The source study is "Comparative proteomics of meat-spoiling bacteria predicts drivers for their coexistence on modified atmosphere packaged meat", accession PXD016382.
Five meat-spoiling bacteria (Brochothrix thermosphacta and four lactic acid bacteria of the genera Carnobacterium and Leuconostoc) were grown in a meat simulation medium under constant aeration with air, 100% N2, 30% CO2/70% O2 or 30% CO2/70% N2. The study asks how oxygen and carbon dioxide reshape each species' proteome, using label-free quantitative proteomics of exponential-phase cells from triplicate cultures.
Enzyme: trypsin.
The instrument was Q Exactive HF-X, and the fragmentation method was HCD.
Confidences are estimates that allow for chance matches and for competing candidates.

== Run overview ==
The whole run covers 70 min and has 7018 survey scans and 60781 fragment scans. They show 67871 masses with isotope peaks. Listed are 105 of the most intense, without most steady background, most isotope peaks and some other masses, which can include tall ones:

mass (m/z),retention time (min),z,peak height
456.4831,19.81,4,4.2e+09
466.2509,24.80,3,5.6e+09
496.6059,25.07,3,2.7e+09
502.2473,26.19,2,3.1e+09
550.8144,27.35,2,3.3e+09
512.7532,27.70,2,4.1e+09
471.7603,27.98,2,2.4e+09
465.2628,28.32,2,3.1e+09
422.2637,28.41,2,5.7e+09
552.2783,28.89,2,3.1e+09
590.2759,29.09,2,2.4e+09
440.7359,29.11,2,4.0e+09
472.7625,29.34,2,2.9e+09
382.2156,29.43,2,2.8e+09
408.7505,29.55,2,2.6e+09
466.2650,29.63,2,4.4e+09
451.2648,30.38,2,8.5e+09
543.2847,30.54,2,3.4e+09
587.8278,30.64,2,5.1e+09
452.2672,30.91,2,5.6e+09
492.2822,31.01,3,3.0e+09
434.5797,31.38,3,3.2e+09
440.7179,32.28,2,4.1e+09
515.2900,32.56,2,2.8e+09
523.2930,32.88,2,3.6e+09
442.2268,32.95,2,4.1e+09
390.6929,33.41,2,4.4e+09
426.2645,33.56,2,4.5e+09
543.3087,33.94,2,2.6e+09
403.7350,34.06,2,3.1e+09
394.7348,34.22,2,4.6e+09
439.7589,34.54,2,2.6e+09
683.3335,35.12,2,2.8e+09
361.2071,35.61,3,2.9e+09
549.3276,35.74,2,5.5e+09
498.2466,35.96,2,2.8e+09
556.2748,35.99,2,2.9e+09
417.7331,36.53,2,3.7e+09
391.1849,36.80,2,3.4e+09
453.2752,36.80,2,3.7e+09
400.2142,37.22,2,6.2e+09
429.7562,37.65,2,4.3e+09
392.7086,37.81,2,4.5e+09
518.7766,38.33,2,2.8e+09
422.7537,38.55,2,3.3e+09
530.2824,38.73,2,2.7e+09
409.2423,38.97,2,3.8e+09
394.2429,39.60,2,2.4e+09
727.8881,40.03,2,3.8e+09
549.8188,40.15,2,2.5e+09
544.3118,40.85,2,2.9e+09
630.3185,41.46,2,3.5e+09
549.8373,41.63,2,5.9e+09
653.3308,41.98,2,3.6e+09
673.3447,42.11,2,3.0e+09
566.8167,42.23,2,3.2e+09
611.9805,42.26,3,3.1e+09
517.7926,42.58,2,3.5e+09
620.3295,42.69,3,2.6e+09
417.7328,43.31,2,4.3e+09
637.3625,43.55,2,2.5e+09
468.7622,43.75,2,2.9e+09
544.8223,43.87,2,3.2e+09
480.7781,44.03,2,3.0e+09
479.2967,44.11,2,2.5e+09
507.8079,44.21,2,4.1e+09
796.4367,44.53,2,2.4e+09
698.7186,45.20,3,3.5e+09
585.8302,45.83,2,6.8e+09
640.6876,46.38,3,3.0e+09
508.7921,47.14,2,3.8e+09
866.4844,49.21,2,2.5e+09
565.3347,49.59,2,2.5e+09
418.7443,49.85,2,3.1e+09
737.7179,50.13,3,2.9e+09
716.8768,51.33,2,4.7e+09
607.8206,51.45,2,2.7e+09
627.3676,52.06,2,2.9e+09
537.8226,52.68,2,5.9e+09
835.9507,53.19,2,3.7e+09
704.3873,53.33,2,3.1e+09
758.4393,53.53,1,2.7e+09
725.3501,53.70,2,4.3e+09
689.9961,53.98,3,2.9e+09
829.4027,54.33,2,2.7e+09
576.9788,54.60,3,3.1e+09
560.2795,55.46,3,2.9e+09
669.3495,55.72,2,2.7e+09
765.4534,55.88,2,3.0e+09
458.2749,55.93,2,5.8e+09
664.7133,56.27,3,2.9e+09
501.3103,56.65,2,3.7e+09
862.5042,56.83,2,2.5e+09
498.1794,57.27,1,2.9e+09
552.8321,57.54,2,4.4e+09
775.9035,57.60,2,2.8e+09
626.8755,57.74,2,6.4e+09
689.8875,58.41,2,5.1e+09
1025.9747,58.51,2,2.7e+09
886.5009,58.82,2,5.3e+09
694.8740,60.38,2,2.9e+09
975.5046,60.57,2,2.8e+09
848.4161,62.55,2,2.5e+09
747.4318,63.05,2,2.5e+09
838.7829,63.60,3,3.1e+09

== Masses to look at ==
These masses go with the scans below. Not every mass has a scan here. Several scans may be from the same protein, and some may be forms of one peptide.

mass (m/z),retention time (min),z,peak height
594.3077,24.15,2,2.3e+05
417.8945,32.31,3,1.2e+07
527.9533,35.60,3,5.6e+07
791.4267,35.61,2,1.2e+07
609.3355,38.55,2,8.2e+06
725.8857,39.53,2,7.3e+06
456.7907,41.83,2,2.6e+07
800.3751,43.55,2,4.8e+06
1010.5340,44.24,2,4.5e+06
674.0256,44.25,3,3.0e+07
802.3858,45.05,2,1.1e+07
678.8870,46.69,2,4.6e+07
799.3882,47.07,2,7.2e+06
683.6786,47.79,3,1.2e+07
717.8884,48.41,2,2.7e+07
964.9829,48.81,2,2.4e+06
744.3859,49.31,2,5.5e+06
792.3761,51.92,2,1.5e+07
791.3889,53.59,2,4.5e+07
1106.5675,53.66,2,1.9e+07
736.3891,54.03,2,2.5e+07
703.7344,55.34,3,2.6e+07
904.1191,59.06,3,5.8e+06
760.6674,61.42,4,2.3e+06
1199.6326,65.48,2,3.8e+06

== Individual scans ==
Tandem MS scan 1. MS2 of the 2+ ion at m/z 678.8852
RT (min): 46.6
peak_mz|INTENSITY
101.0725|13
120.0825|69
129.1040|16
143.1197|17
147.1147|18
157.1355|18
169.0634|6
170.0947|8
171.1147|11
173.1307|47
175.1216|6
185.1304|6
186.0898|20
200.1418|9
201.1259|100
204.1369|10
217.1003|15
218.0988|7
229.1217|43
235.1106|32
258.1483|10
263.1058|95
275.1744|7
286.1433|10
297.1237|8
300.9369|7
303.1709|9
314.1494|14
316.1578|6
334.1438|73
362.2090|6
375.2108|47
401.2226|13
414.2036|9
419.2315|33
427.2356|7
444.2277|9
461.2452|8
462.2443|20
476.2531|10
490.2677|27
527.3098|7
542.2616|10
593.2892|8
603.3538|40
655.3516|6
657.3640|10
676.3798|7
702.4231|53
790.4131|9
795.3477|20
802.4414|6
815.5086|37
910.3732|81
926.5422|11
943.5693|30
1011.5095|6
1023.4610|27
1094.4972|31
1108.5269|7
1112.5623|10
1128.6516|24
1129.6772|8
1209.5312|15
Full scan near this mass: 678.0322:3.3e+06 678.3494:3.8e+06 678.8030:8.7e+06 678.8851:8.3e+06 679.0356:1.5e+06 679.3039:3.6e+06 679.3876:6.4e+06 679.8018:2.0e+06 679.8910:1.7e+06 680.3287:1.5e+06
Annotation:
y1 147.1147
y2 204.1369
y3 275.1744
y4 362.2090
y5 419.2315
y6 490.2677
y7 603.3538
y8 702.4231
y9 815.5086
y10 943.5693
y12 1128.6516
b2 229.1217
b3 286.1433
b4 414.2036
b5 542.2616
b6 655.3516
y1-H2O 129.1040
y5-H2O 401.2226
y10-NH3 926.5422
y11-H2O(2+) 527.3098
a2 201.1259
a3 258.1483
GQQ internal 314.1494
IGQQ internal 427.2356
immonium Q 101.0725
Peptide call: DIGQQIVLAGSAGK
How sure: 0.99
Next best: nothing close

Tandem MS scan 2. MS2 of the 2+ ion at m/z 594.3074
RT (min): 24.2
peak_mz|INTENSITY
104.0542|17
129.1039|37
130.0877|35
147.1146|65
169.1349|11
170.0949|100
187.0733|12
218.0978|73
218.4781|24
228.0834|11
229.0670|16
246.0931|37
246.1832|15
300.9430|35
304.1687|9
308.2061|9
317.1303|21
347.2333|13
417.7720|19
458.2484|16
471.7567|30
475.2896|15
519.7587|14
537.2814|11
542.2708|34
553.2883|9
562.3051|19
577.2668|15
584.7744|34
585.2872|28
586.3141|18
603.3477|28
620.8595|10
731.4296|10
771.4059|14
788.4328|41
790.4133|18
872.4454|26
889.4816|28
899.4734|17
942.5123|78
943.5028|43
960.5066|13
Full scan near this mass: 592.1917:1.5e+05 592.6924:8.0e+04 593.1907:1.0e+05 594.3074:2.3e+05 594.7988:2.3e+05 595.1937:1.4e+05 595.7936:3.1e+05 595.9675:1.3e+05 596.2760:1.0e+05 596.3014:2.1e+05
Annotation: -
Peptide call: none found

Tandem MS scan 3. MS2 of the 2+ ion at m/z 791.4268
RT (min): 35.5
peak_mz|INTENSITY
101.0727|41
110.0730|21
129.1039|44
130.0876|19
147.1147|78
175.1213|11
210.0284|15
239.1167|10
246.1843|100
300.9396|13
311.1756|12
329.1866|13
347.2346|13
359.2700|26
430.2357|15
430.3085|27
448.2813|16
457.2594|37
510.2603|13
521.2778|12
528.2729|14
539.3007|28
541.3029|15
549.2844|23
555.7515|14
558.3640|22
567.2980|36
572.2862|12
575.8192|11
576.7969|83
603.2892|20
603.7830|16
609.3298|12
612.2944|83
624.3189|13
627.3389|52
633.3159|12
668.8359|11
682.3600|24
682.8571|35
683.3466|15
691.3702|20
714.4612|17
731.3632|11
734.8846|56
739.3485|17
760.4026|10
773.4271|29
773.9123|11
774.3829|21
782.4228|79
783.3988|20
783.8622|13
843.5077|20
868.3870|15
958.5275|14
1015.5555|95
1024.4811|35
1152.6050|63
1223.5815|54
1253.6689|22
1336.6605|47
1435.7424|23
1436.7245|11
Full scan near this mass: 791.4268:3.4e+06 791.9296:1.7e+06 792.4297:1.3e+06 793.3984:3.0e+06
Annotation:
y1 147.1147
y2 246.1843
y3 359.2700
y4 430.3085
y5 558.3640
y7 714.4612
y8 843.5077
y9 958.5275
y10 1015.5555
y11 1152.6050
y12 1253.6689
y12(2+) 627.3389
y13(2+) 691.3702
y14(2+) 734.8846
b3 329.1866
b4 430.2357
b5 567.2980
b6 624.3189
b7 739.3485
b8 868.3870
b10 1024.4811
b12 1223.5815
b12(2+) 612.2944
b13 1336.6605
b13(2+) 668.8359
b14 1435.7424
y1-H2O 129.1039
y1-NH3 130.0876
y13-H2O(2+) 682.3600
y13-NH3(2+) 682.8571
b3-H2O 311.1756
b5-H2O 549.2844
b12-H2O(2+) 603.2892
b12-NH3(2+) 603.7830
a5 539.3007
precursor-H2O(2+) 782.4228
TH internal 239.1167
immonium Q 101.0727
immonium H 110.0730
Peptide call: LSQTHGDEGVQAIVK
How sure: 0.99
Next best: nothing close

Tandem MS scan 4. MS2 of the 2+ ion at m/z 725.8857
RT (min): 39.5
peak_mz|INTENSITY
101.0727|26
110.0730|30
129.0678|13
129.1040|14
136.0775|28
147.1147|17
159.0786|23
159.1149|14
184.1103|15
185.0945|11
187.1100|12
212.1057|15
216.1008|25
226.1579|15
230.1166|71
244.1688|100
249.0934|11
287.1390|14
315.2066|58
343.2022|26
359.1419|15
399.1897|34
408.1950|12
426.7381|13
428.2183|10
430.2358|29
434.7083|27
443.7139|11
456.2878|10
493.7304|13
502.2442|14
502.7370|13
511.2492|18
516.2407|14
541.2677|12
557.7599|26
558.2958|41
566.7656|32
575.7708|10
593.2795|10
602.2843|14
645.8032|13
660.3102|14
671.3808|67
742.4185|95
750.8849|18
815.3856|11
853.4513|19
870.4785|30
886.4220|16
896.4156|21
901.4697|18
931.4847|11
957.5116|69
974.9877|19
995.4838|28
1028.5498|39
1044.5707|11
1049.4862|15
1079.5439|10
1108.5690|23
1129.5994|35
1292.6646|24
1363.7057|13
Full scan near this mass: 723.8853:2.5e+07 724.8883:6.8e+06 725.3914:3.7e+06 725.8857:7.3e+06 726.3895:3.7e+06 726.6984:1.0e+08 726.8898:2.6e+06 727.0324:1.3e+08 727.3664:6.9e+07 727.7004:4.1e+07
Annotation:
y1 147.1147
y2 244.1688
y8 896.4156
y9 995.4838
y10 1108.5690
b2 159.0786
b3 230.1166
b4 343.2022
b5 456.2878
y1-H2O 129.1040
y2-H2O 226.1579
y9-CH4SO 931.4847
y10-CH4SO 1044.5707
b3-H2O 212.1057
Peptide call: TGAILVDM(+15.99)TTSTPK
How sure: 0.99
Next best: nothing close
Probably co-isolated: AGTM(+15.99)TTVHAYTASQALQDAPK (3+), giving b2 129.0678, y3 315.2066, y4 430.2358, y5 558.2958, y6 671.3808, y7 742.4185, b8 815.3856, y8 870.4785, b9 886.4220, y9 957.5116, y10 1028.5498, b10 1049.4862, y11 1129.5994, y12 1292.6646, y13 1363.7057

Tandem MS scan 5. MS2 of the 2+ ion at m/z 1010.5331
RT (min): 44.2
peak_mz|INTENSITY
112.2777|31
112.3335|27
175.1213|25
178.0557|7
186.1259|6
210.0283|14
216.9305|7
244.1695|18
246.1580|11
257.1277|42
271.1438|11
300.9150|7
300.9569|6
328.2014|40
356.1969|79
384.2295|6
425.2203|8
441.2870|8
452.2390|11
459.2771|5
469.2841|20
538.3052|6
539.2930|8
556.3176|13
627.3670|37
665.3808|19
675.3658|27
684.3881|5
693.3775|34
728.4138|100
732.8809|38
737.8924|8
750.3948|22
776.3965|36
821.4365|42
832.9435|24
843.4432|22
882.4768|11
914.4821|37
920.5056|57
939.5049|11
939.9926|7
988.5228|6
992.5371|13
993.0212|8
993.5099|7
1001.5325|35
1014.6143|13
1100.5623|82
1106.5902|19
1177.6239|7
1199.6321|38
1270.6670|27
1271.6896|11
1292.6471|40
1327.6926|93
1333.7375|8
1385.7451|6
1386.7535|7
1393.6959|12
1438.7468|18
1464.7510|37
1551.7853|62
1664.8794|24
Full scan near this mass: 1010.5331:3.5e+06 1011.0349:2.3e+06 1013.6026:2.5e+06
Annotation:
y1 175.1213
y2 246.1580
y4 459.2771
y6 627.3670
y7 728.4138
y8 843.4432
y9 914.4821
y10 1100.5623
y11 1199.6321
y12 1270.6670
y13 1327.6926
y14 1464.7510
y14(2+) 732.8809
y15 1551.7853
y15(2+) 776.3965
y16 1664.8794
y16(2+) 832.9435
y17(2+) 882.4768
y18(2+) 939.5049
b3 257.1277
b4 356.1969
b5 469.2841
b6 556.3176
b7 693.3775
b8 750.3948
b9 821.4365
b10 920.5056
b11 1106.5902
b12 1177.6239
b13 1292.6471
b14 1393.6959
y3-NH3 328.2014
b6-H2O 538.3052
b6-NH3 539.2930
b7-H2O 675.3658
b10-NH3(2+) 452.2390
a5 441.2870
a7 665.3808
precursor-H2O(2+) 1001.5325
Peptide call: AANVISHGAVWADTPANVAR
How sure: 0.99
Next best: nothing close

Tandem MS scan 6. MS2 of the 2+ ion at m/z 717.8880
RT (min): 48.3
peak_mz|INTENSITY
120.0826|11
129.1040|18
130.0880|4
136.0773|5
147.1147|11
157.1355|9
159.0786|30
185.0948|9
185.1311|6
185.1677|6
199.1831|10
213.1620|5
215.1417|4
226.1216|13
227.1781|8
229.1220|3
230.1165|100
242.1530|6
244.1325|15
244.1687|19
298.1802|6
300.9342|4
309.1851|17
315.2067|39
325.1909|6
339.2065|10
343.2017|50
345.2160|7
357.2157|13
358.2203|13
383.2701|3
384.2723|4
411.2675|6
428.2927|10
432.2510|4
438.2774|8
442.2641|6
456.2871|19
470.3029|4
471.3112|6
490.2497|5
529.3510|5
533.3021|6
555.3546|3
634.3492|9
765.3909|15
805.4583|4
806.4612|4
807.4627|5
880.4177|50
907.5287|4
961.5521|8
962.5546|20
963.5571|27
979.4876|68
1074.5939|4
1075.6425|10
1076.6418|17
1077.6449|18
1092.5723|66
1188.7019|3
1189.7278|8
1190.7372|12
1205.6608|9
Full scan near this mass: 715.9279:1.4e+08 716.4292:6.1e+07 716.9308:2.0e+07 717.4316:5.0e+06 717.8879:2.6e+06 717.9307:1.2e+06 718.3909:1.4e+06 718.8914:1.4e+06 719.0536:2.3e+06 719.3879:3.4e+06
Relative to scan 4, this peptide measures about 16.00 Da lighter. The peaks in common include scan 4's b2, b3, b4, b5, y1 and y2. Shifted by that mass: that scan's y8 to 880.4177, y9 to 979.4876, y10 to 1092.5723.
Annotation:
y1 147.1147
y2 244.1687
y3 345.2160
y4 432.2510
y5 533.3021
y6 634.3492
y7 765.3909
y8 880.4177
y9 979.4876
y9(2+) 490.2497
y10 1092.5723
y11 1205.6608
b2 159.0786
b3 230.1165
b4 343.2017
b5 456.2871
b6 555.3546
y1-H2O 129.1040
y1-NH3 130.0880
b4-H2O 325.1909
b5-H2O 438.2774
a4 315.2067
a5 428.2927
AI-CO internal 157.1355
AI internal 185.1311
LV-CO internal 185.1677
IL-CO internal 199.1831
LV internal 213.1620
IL internal 227.1781
GAI internal 242.1530
Peptide call: TGAILVDMTTSTPK
How sure: 0.99
Next best: nothing close

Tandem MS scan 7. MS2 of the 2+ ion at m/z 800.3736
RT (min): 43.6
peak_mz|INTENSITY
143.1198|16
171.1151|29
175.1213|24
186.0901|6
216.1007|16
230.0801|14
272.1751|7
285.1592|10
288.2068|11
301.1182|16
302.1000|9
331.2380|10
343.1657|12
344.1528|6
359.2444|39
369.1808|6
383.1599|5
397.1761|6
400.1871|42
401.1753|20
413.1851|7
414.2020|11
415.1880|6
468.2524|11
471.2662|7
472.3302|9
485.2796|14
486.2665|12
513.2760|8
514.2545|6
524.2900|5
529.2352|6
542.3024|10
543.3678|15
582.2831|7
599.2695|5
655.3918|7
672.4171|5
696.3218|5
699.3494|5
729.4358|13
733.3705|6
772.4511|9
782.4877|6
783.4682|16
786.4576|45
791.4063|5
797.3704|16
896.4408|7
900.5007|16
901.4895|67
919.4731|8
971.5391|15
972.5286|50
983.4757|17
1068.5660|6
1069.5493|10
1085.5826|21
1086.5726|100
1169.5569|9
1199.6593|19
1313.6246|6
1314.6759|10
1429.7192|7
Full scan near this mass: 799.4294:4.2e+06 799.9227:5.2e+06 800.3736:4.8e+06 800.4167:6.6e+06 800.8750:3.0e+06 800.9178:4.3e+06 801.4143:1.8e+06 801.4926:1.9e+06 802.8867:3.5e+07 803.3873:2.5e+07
Annotation:
y1 175.1213
y2 272.1751
y4 582.2831
y5 696.3218
y6 797.3704
y7 896.4408
y8 983.4757
y9 1169.5569
b3 216.1007
y6-CH4SO 733.3705
y8-CH4SO 919.4731
b6-H2O 413.1851
b7-H2O 599.2695
Peptide call: SGAAGSWSVTNYM(+15.99)PR
How sure: 0.90
Next best: nothing close

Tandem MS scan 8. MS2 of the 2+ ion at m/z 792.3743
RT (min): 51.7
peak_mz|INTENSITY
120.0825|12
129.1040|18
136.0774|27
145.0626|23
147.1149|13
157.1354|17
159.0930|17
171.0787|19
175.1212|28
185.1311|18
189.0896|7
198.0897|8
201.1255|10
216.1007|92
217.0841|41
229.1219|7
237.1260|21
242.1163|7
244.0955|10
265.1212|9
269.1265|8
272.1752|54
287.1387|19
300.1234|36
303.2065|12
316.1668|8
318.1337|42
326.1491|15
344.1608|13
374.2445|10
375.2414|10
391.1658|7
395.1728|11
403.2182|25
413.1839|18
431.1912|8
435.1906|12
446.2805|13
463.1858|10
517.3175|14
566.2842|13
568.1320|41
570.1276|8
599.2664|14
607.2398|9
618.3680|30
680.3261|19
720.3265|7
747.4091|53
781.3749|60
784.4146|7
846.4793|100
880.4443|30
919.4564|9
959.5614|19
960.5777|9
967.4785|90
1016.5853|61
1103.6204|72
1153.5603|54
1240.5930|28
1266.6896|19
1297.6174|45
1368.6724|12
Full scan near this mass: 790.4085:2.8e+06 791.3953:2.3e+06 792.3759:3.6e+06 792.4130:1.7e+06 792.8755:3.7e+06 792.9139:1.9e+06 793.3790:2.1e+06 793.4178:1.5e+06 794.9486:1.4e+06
Compared with scan 7, the neutral mass is about 16.00 Da lighter. The peaks in common include that scan's b3, y1 and y2. Shifted by that mass: scan 7's y4 to 566.2842, y5 to 680.3261, y6 to 781.3749, y7 to 880.4443, y8 to 967.4785.
Annotation:
y1 175.1212
y2 272.1752
y3 403.2182
y4 566.2842
y5 680.3261
y6 781.3749
y7 880.4443
y8 967.4785
y9 1153.5603
y10 1240.5930
y11 1297.6174
b2 145.0626
b3 216.1007
b4 287.1387
b5 344.1608
b6 431.1912
b3-H2O 198.0897
b4-H2O 269.1265
b5-H2O 326.1491
b6-H2O 413.1839
b7-H2O 599.2664
a5 316.1668
VT internal 201.1255
immonium Y 136.0774
immonium W 159.0930
Peptide call: SGAAGSWSVTNYMPR
How sure: 0.99
Next best: nothing close

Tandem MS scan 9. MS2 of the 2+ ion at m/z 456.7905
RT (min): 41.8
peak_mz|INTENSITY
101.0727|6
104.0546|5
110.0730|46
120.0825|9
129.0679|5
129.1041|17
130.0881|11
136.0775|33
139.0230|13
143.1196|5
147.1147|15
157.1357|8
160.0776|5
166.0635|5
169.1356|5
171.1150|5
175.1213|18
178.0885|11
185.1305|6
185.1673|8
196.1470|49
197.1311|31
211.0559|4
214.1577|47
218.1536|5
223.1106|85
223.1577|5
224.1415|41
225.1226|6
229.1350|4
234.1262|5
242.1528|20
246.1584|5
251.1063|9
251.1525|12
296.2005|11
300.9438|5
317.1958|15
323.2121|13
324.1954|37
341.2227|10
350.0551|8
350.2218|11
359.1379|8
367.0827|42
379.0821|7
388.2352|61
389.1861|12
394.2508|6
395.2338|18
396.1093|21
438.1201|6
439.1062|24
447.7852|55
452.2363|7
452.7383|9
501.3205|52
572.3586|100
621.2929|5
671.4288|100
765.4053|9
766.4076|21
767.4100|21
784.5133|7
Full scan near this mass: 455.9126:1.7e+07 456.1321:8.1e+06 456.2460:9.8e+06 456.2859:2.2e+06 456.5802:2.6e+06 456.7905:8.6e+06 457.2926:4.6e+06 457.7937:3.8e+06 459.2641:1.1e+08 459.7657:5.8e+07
Annotation:
y1 175.1213
y2 246.1584
y3 317.1958
y4 388.2352
y5 501.3205
y6 572.3586
y7 671.4288
y8 784.5133
b2 242.1528
b3 341.2227
y2-NH3 229.1350
b2-H2O 224.1415
b3-H2O 323.2121
b3-NH3 324.1954
b4-H2O 394.2508
b4-NH3 395.2338
a1 101.0727
a2 214.1577
precursor-H2O(2+) 447.7852
VA-CO internal 143.1196
AL-CO internal 157.1357
VA internal 171.1150
AL internal 185.1305
Peptide call: QLVALAAAR
How sure: 0.99
Next best: nothing close

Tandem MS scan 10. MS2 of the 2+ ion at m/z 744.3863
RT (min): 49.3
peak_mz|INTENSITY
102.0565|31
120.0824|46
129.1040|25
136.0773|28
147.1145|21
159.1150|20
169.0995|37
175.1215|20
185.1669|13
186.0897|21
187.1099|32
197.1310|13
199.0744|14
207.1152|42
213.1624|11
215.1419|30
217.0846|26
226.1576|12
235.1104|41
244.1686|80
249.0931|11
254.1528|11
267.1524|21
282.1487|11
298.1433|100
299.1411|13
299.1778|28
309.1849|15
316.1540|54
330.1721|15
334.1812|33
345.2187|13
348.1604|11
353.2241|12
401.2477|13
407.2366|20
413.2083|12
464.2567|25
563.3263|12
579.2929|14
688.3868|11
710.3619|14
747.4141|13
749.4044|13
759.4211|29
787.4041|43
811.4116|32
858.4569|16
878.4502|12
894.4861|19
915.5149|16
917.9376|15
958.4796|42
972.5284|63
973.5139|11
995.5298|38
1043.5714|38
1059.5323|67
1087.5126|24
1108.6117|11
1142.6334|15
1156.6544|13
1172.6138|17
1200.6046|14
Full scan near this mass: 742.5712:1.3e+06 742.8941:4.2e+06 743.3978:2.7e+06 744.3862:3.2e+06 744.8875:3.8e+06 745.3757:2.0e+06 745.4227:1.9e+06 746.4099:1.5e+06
Annotation:
y1 147.1145
y2 244.1686
y3 407.2366
y4 464.2567
y5 563.3263
y6 710.3619
y7 811.4116
y8 958.4796
y9 1059.5323
y10 1172.6138
b2 187.1099
b3 316.1540
y1-H2O 129.1040
y2-H2O 226.1576
y7-CH4SO 747.4141
y8-CH4SO 894.4861
y9-CH4SO 995.5298
y10-CH4SO 1108.6117
b2-H2O 169.0995
b3-H2O 298.1433
a2 159.1150
IT-H2O internal 197.1310
SE-H2O internal 199.0744
IT internal 215.1419
SE internal 217.0846
TM(+15.99) internal 249.0931
SEI internal 330.1721
TM(+15.99)V internal 348.1604
immonium E 102.0565
immonium F 120.0824
immonium Y 136.0773
Peptide call: VSEITFTM(+15.99)VGYPK
How sure: 0.99
Next best: nothing close

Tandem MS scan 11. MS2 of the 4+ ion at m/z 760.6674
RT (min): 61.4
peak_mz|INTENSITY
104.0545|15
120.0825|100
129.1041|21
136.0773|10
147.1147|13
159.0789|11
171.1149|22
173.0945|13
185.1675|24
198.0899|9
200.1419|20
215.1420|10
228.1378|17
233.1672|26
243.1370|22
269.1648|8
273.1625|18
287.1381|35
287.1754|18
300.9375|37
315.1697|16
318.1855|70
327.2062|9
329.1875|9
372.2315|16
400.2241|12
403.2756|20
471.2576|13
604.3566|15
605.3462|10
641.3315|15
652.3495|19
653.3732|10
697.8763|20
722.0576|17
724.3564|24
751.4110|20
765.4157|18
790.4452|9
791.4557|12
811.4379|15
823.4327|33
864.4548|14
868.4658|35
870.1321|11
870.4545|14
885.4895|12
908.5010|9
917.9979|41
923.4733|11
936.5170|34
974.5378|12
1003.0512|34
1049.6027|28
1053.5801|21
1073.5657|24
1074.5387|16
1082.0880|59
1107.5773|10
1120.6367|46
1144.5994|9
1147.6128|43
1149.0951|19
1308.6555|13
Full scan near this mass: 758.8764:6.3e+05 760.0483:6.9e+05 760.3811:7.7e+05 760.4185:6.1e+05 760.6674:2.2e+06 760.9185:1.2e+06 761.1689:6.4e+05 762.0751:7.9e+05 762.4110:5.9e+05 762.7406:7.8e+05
Annotation:
y5 652.3495
y6 751.4110
y9 1073.5657
y10 1144.5994
y11(2+) 641.3315
y12(2+) 697.8763
y14(2+) 811.4379
y15(2+) 868.4658
y16(2+) 917.9979
y17(2+) 974.5378
y18(2+) 1003.0512
y19(2+) 1053.5801
y20(2+) 1082.0880
y21(2+) 1147.6128
y21(3+) 765.4157
y25(3+) 870.1321
b2 171.1149
b3 318.1855
GT internal 159.0789
NL-CO internal 200.1419
NL internal 228.1378
GTGV internal 315.1697
IVN internal 327.2062
QVT internal 329.1875
immonium M 104.0545
immonium F 120.0825
immonium Y 136.0773
Peptide call: IGFIGTGVMGTGIVNNLLHAGHQVTVYNR with an M+1 precursor
How sure: 0.99
Next best: nothing close

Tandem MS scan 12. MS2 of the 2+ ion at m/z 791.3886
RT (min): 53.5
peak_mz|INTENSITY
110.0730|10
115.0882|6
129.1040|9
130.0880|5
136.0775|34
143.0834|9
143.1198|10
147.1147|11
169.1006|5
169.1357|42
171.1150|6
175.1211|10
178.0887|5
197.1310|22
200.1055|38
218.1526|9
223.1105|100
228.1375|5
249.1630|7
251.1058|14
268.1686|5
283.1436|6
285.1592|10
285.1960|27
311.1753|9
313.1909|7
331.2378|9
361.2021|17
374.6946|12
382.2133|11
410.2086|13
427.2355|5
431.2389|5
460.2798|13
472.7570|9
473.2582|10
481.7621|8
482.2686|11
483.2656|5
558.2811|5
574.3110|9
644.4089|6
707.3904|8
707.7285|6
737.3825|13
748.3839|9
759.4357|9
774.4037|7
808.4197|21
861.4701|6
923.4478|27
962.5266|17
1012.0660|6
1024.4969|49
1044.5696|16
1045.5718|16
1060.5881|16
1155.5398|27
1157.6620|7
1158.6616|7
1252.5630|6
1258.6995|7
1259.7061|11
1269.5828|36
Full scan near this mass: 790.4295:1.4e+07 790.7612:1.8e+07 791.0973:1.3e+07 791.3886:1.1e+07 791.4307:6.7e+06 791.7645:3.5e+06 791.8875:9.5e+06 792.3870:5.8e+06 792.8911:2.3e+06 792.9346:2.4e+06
Annotation:
y1 175.1211
y2 361.2021
y4 574.3110
y5 737.3825
y6 808.4197
y7 923.4478
y8 1024.4969
y9 1155.5398
y10 1269.5828
b2 143.0834
b3 200.1055
b4 313.1909
b5 427.2355
b6 558.2811
y10-NH3 1252.5630
b5-NH3 410.2086
a2 115.0882
a4 285.1960
GLN internal 285.1592
immonium Y 136.0775
Peptide call: AAGLNMTDAYNVWR
How sure: 0.99
Next best: nothing close
Probably co-isolated: SYPVNTAQHLTIGEVDAIELAK (3+), giving y1 147.1147, y2 218.1526, b2 251.1058, y3 331.2378, y4 460.2798, y6 644.4089, y7 759.4357, y10 1044.5696, y11 1157.6620, y12 1258.6995

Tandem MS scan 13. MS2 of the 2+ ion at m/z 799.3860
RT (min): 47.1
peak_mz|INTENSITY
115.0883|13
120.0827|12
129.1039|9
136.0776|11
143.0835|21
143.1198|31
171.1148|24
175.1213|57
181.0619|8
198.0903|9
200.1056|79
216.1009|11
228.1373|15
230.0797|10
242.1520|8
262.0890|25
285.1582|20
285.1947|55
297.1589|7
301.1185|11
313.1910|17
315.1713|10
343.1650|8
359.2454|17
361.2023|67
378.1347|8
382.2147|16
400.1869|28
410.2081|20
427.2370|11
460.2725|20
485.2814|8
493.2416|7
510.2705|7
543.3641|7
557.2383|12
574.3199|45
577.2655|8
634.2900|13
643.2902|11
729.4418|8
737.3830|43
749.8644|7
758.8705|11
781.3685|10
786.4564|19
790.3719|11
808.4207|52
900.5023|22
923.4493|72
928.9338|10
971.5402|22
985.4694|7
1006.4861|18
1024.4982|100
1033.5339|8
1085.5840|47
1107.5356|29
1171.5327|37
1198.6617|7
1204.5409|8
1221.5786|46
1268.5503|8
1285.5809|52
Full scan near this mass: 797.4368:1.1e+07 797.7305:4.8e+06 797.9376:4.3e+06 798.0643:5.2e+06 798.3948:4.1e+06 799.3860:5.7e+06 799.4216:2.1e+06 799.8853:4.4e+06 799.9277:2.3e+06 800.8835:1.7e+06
Against scan 12, this peptide measures about 15.99 Da heavier. The peaks in common include that scan's b5, y1, y2, y4, y5, y6, y7 and y8. Moved by the same mass: that scan's y9 to 1171.5327, y10 to 1285.5809.
Annotation:
y1 175.1213
y2 361.2023
y3 460.2725
y4 574.3199
y5 737.3830
y6 808.4207
y7 923.4493
y8 1024.4982
y9 1171.5327
y10 1285.5809
y10(2+) 643.2902
b2 143.0835
b3 200.1056
b4 313.1910
b5 427.2370
y8-H2O 1006.4861
y9-CH4SO 1107.5356
y9-H2O(2+) 577.2655
y10-CH4SO 1221.5786
y10-NH3 1268.5503
y10-H2O(2+) 634.2900
b5-NH3 410.2081
b6-CH4SO 510.2705
a2 115.0883
a4 285.1947
GL-CO internal 143.1198
GL internal 171.1148
LN internal 228.1373
AGL internal 242.1520
NM(+15.99) internal 262.0890
GLN internal 285.1582
immonium Y 136.0776
Peptide call: AAGLNM(+15.99)TDAYNVWR
How sure: 0.99
Next best: nothing close

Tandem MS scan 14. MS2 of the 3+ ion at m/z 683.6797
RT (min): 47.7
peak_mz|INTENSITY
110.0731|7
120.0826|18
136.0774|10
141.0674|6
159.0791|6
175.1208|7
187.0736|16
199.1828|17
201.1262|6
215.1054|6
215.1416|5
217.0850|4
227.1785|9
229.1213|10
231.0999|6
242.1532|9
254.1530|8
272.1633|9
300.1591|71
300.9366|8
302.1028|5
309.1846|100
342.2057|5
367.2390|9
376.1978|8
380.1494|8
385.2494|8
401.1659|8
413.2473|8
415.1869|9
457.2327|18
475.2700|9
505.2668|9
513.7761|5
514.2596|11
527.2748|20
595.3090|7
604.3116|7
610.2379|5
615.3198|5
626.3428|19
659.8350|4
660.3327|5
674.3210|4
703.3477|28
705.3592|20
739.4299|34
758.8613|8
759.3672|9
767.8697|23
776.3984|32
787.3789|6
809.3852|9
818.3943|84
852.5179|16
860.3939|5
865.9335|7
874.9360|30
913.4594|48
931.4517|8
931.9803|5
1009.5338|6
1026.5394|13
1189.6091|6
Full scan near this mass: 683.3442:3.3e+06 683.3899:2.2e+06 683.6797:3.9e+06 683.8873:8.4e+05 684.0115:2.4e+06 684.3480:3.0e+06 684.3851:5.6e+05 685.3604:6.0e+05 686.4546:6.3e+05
Annotation:
y1 175.1208
y3 376.1978
y4 475.2700
y5 604.3116
y6 705.3592
y7 776.3984
y8 913.4594
y8(2+) 457.2327
y9 1026.5394
y9(2+) 513.7761
y10 1189.6091
y10(2+) 595.3090
y11(2+) 659.8350
y12(2+) 703.3477
y13(2+) 767.8697
y14(2+) 818.3943
y15(2+) 874.9360
b2 187.0736
b3 300.1591
b4 413.2473
b14(2+) 787.3789
y7-NH3 759.3672
y9-NH3(2+) 505.2668
y13-H2O(2+) 758.8613
y14-H2O(2+) 809.3852
y15-H2O(2+) 865.9335
a2 159.0791
a3 272.1633
a4 385.2494
LL-CO internal 199.1828
DL-CO internal 201.1262
LT internal 215.1416
ES internal 217.0850
LL internal 227.1785
DL internal 229.1213
TE internal 231.0999
DLL internal 342.2057
SEY internal 380.1494
immonium H 110.0731
immonium Y 136.0774
y11(2+) M+1 660.3327
Peptide call: ADLLTESEYIHATEVSNR with an M+1 precursor
How sure: 0.99
Next best: nothing close

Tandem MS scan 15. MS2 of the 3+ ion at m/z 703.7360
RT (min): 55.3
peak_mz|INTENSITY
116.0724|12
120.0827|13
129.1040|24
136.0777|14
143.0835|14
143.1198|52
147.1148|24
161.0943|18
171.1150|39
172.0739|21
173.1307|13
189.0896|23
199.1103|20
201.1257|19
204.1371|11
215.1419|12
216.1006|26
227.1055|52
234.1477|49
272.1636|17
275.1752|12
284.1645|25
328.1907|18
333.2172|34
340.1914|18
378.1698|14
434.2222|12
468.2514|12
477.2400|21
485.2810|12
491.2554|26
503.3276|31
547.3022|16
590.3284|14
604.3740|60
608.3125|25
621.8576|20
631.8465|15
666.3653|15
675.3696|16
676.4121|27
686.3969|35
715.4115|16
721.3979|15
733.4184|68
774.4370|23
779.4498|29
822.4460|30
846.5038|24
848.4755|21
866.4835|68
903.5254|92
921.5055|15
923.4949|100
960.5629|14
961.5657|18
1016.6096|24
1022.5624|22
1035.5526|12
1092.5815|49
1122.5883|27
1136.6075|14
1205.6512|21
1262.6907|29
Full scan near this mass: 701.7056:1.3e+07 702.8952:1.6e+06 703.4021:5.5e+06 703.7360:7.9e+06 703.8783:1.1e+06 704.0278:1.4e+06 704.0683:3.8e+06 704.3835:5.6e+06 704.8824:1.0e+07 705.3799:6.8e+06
Annotation:
y1 147.1148
y2 234.1477
y3 333.2172
y5 503.3276
y6 604.3740
y7 733.4184
y8 846.5038
y9 903.5254
y10 1016.6096
y12(2+) 621.8576
y18(2+) 960.5629
b2 189.0896
b6 666.3653
b7 779.4498
b8 866.4835
b10 1092.5815
b12 1262.6907
b12(2+) 631.8465
y1-H2O 129.1040
y4-NH3(2+) 215.1419
y7-H2O 715.4115
b3-H2O 284.1645
b8-H2O 848.4755
a2 161.0943
LG-CO internal 143.1198
LG internal 171.1150
LS-CO internal 173.1307
PE-CO internal 199.1103
LS internal 201.1257
PE internal 227.1055
TGI internal 272.1636
PEL internal 340.1914
Peptide call: STLLNHLSPELGLETGIVSK with an M+1 precursor
How sure: 0.99
Next best: nothing close

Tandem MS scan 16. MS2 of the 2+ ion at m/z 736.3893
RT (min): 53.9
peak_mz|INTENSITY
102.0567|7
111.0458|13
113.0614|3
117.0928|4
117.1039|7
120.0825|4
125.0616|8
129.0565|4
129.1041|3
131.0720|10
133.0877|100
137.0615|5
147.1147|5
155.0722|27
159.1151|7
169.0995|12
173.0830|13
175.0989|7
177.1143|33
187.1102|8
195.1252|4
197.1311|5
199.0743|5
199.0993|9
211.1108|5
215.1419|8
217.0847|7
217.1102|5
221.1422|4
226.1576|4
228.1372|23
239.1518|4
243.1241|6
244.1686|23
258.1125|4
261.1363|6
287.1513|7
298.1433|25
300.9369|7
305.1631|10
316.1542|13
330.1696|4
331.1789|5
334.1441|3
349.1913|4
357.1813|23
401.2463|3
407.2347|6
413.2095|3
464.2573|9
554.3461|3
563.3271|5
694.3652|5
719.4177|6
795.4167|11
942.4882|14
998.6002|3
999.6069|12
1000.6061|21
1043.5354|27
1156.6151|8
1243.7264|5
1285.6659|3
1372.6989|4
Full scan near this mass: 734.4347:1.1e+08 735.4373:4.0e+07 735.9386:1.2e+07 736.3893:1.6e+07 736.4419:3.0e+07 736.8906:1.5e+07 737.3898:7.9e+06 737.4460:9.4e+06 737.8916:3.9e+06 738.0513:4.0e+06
Against scan 10, the neutral mass is about 15.99 Da lighter. The peaks in common include that scan's b2, b3, y1, y2, y3, y4 and y5. Moved by the same mass: that scan's y6 to 694.3652, y7 to 795.4167, y8 to 942.4882, y9 to 1043.5354, y10 to 1156.6151.
Annotation:
y1 147.1147
y2 244.1686
y3 407.2347
y4 464.2573
y5 563.3271
y6 694.3652
y7 795.4167
y8 942.4882
y9 1043.5354
y10 1156.6151
y11 1285.6659
y12 1372.6989
b2 187.1102
b3 316.1542
y1-H2O 129.1041
y2-H2O 226.1576
b2-H2O 169.0995
b3-H2O 298.1433
a2 159.1151
SEI internal 330.1696
immonium E 102.0567
immonium F 120.0825
Peptide call: VSEITFTMVGYPK
How sure: 0.99
Next best: nothing close

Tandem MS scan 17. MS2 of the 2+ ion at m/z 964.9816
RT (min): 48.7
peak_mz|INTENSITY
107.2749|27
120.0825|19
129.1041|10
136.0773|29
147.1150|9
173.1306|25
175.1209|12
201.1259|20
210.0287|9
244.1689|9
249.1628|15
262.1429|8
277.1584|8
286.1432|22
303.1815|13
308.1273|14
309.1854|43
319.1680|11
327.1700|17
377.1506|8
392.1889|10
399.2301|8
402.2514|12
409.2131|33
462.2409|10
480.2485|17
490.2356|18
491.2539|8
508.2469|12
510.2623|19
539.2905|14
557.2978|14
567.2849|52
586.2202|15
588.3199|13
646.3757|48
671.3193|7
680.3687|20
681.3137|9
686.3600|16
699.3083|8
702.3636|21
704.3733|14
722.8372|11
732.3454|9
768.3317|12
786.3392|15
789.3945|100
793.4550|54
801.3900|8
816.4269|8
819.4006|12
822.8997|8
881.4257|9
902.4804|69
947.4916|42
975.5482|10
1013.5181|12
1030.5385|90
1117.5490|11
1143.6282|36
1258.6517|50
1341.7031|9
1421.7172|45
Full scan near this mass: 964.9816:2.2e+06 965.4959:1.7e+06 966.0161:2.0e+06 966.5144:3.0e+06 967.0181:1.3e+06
Annotation:
y1 175.1209
y2 303.1815
y3 402.2514
y5 588.3199
y6 702.3636
y7 789.3945
y8 902.4804
y9 1030.5385
y10 1143.6282
y11 1258.6517
y12 1421.7172
b2 201.1259
b5 508.2469
b6 671.3193
b7 786.3392
y9-NH3 1013.5181
b4-H2O 327.1700
b5-H2O 490.2356
b7-H2O 768.3317
a2 173.1306
a5 480.2485
GEV internal 286.1432
SGY internal 308.1273
YDI internal 392.1889
immonium Y 136.0773
Peptide call: SLSGYYDIQISNGEVQR
How sure: 0.99
Next best: nothing close

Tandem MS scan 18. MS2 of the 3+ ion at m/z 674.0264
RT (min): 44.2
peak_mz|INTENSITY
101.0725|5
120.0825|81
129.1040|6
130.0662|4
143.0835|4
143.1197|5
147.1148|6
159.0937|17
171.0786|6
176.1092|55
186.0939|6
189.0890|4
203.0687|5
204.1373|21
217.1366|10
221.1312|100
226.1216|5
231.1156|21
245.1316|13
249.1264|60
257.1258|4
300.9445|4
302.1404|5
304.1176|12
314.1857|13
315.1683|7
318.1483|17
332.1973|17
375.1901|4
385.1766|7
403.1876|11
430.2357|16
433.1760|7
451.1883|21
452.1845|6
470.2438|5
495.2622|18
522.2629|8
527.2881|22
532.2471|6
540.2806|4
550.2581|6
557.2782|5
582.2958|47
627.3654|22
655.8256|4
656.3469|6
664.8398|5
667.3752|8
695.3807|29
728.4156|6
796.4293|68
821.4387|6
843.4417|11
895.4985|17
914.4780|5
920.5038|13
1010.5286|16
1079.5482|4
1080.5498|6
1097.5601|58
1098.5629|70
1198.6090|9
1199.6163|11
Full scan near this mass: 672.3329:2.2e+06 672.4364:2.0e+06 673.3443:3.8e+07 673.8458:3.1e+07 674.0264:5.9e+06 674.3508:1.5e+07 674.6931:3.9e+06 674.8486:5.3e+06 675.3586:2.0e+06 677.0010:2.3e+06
Same neutral mass as scan 5, in a different charge state and at about the same time. Shared peaks include that scan's b3, b9, b10, y6, y7, y8, y9 and y11.
Annotation:
y6 627.3654
y6(2+) 314.1857
y7 728.4156
y8 843.4417
y9 914.4780
y11 1199.6163
b2 143.0835
b3 257.1258
b9 821.4387
b10 920.5038
immonium W 159.0937
Peptide call: AANVISHGAVWADTPANVAR
How sure: 0.90
Next best: nothing close
Probably co-isolated: FTSDVTLSYQGK (2+), giving y1 147.1148, y2 204.1373, b2 249.1264, y3 332.1973, b4 451.1883, y4 495.2622, b5 550.2581, y5 582.2958, y6 695.3807, y7 796.4293, y8 895.4985, y9 1010.5286, y10 1097.5601, y11 1198.6090

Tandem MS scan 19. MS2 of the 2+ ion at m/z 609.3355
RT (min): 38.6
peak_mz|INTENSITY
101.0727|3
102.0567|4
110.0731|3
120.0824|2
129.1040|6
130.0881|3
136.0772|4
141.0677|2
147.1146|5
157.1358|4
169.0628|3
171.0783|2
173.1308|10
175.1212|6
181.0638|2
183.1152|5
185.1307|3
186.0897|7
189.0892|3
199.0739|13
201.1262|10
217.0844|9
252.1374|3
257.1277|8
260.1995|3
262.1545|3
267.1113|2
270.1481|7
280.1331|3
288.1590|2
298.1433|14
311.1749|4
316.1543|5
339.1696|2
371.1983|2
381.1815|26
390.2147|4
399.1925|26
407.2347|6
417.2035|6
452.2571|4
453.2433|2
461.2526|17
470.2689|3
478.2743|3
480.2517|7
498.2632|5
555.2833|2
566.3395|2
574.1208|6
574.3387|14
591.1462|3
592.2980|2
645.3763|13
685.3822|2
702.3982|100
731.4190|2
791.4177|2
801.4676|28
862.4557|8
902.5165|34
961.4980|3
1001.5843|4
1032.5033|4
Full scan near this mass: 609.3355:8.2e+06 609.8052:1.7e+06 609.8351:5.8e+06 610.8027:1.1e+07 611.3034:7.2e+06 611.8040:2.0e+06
Annotation:
y1 175.1212
y2 262.1545
y3 390.2147
y4 461.2526
y5 574.3387
y6 645.3763
y7 702.3982
y8 801.4676
y9 902.5165
y10 1001.5843
b2 217.0844
b3 316.1543
b4 417.2035
b2-H2O 199.0739
b3-H2O 298.1433
b4-H2O 399.1925
b5-H2O 498.2632
b6-H2O 555.2833
a1 102.0567
a2 189.0892
a3 288.1590
AI-CO internal 157.1358
VT-CO internal 173.1308
VT-H2O internal 183.1152
AI internal 185.1307
VT internal 201.1262
immonium Q 101.0727
Peptide call: ESVTVGAIAQSR
How sure: 0.99
Next best: nothing close

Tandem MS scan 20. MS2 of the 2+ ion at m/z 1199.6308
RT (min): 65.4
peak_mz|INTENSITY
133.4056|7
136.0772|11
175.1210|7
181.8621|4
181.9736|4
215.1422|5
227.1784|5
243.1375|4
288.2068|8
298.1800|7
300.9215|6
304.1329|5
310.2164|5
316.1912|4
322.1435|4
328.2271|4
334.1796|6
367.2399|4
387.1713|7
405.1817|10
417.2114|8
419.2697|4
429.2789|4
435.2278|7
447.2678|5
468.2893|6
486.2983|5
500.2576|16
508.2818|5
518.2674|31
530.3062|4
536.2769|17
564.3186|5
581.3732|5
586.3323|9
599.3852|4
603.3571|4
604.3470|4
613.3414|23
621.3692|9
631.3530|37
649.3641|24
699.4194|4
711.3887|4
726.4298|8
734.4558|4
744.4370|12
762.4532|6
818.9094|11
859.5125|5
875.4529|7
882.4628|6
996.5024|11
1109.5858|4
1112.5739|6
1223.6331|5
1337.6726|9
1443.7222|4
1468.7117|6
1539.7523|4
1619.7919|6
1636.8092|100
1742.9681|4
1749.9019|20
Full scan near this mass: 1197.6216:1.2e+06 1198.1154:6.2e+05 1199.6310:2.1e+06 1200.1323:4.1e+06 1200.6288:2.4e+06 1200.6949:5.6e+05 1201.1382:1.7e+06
Annotation:
y1 175.1210
y2 288.2068
y4 564.3186
y5 711.3887
y7 882.4628
y8 996.5024
y9 1109.5858
y10 1223.6331
y11 1337.6726
y12 1468.7117
y13 1539.7523
y14 1636.8092
y14(2+) 818.9094
y15 1749.9019
y15(2+) 875.4529
b3 334.1796
b4 435.2278
b5 536.2769
b6 649.3641
b7 762.4532
b8 859.5125
y14-NH3 1619.7919
b5-H2O 518.2674
b6-H2O 631.3530
b7-H2O 744.4370
a5 508.2818
a6 621.3692
a7 734.4558
TI internal 215.1422
IL internal 227.1784
EL internal 243.1375
TTI-H2O internal 298.1800
GYT-H2O internal 304.1329
TIL-H2O internal 310.2164
TTI internal 316.1912
GYT internal 322.1435
TIL internal 328.2271
TTIL internal 429.2789
immonium Y 136.0772
Peptide call: IGYTTILPAMNNINGNFFELR
How sure: 0.99
Next best: nothing close

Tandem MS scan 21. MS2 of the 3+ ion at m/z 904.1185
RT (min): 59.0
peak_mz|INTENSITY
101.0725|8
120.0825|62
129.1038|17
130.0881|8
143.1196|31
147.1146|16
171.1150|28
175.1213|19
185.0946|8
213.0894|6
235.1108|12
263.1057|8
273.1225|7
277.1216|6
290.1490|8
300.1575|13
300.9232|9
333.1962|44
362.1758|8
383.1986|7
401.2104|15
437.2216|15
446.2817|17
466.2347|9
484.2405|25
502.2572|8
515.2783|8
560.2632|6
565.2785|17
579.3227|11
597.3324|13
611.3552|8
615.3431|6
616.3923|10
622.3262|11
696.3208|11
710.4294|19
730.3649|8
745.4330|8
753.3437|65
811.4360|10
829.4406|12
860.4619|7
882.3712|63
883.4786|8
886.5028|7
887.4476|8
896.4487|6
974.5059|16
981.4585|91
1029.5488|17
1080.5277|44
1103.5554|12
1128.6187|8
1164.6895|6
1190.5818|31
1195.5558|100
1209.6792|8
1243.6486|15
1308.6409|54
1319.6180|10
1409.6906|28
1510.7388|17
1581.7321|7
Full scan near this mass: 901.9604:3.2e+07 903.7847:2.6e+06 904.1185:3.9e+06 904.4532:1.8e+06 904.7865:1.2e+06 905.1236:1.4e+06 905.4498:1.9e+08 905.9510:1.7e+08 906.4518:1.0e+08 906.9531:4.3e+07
Annotation:
y1 147.1146
y2 333.1962
y3 446.2817
y5 616.3923
y6 745.4330
y7 860.4619
y8 974.5059
y9 1103.5554
y10 1190.5818
y11 1319.6180
y13 1581.7321
b3 273.1225
b6 611.3552
b7 710.4294
b10 1029.5488
b10(2+) 515.2783
b11 1128.6187
b12 1243.6486
b12(2+) 622.3262
y1-H2O 129.1038
y1-NH3 130.0881
EGL internal 300.1575
DFV internal 362.1758
immonium Q 101.0725
immonium F 120.0825
Peptide call: SGQKPLVGDFVDFESENDEGLIWK with an M+1 precursor
How sure: 0.99
Next best: nothing close

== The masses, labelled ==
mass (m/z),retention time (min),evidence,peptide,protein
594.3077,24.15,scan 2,not assigned,-
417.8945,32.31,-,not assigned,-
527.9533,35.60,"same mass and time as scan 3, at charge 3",LSQTHGDEGVQAIVK,2-hydroxy-3-oxopropionate reductase (A0A9Q3XSY8)
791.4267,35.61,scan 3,LSQTHGDEGVQAIVK,2-hydroxy-3-oxopropionate reductase (A0A9Q3XSY8)
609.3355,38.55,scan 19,ESVTVGAIAQSR,rsgA
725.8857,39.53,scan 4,TGAILVDM(+15.99)TTSTPK,2-hydroxy-3-oxopropionate reductase (A0A9Q3XSY8)
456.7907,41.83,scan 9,QLVALAAAR,rsgA
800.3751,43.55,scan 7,SGAAGSWSVTNYM(+15.99)PR,2-hydroxy-3-oxopropionate reductase (A0A9Q3XSY8)
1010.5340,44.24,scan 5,AANVISHGAVWADTPANVAR,2-hydroxy-3-oxopropionate reductase (A0A9Q3XSY8)
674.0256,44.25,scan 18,AANVISHGAVWADTPANVAR,2-hydroxy-3-oxopropionate reductase (A0A9Q3XSY8)
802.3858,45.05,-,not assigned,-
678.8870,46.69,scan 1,DIGQQIVLAGSAGK,2-hydroxy-3-oxopropionate reductase (A0A9Q3XSY8)
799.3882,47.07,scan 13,AAGLNM(+15.99)TDAYNVWR,2-hydroxy-3-oxopropionate reductase (A0A9Q3XSY8)
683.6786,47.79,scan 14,ADLLTESEYIHATEVSNR with an M+1 precursor,rsgA
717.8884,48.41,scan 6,TGAILVDMTTSTPK,2-hydroxy-3-oxopropionate reductase (A0A9Q3XSY8)
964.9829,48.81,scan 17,SLSGYYDIQISNGEVQR,rsgA
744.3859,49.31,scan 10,VSEITFTM(+15.99)VGYPK,2-hydroxy-3-oxopropionate reductase (A0A9Q3XSY8)
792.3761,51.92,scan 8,SGAAGSWSVTNYMPR,2-hydroxy-3-oxopropionate reductase (A0A9Q3XSY8)
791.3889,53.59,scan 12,AAGLNMTDAYNVWR,2-hydroxy-3-oxopropionate reductase (A0A9Q3XSY8)
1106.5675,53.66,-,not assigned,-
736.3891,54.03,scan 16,VSEITFTMVGYPK,2-hydroxy-3-oxopropionate reductase (A0A9Q3XSY8)
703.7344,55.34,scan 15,STLLNHLSPELGLETGIVSK with an M+1 precursor,rsgA
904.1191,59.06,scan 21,SGQKPLVGDFVDFESENDEGLIWK with an M+1 precursor,rsgA
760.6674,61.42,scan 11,IGFIGTGVMGTGIVNNLLHAGHQVTVYNR with an M+1 precursor,2-hydroxy-3-oxopropionate reductase (A0A9Q3XSY8)
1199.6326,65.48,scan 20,IGYTTILPAMNNINGNFFELR,rsgA

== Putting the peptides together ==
- Scans 1, 3, 4, 5, 6, 7, 8, 10, 11, 12, 13, 16 and 18: 8 peptides of 2-hydroxy-3-oxopropionate reductase (C122C_0047, A0A9Q3XSY8). These scans cover residues 3-31, 36-68, 86-99, 152-165, 193-221 and 267-281 of its 287 residues.
- Scans 9, 14, 15, 17, 19, 20 and 21: 7 peptides of Small ribosomal subunit biogenesis GTPase RsgA (rsgA, A0AB35FYI9). These scans cover residues 9-25, 35-58, 96-104, 114-131, 135-155, 174-193 and 265-276 of its 301 residues.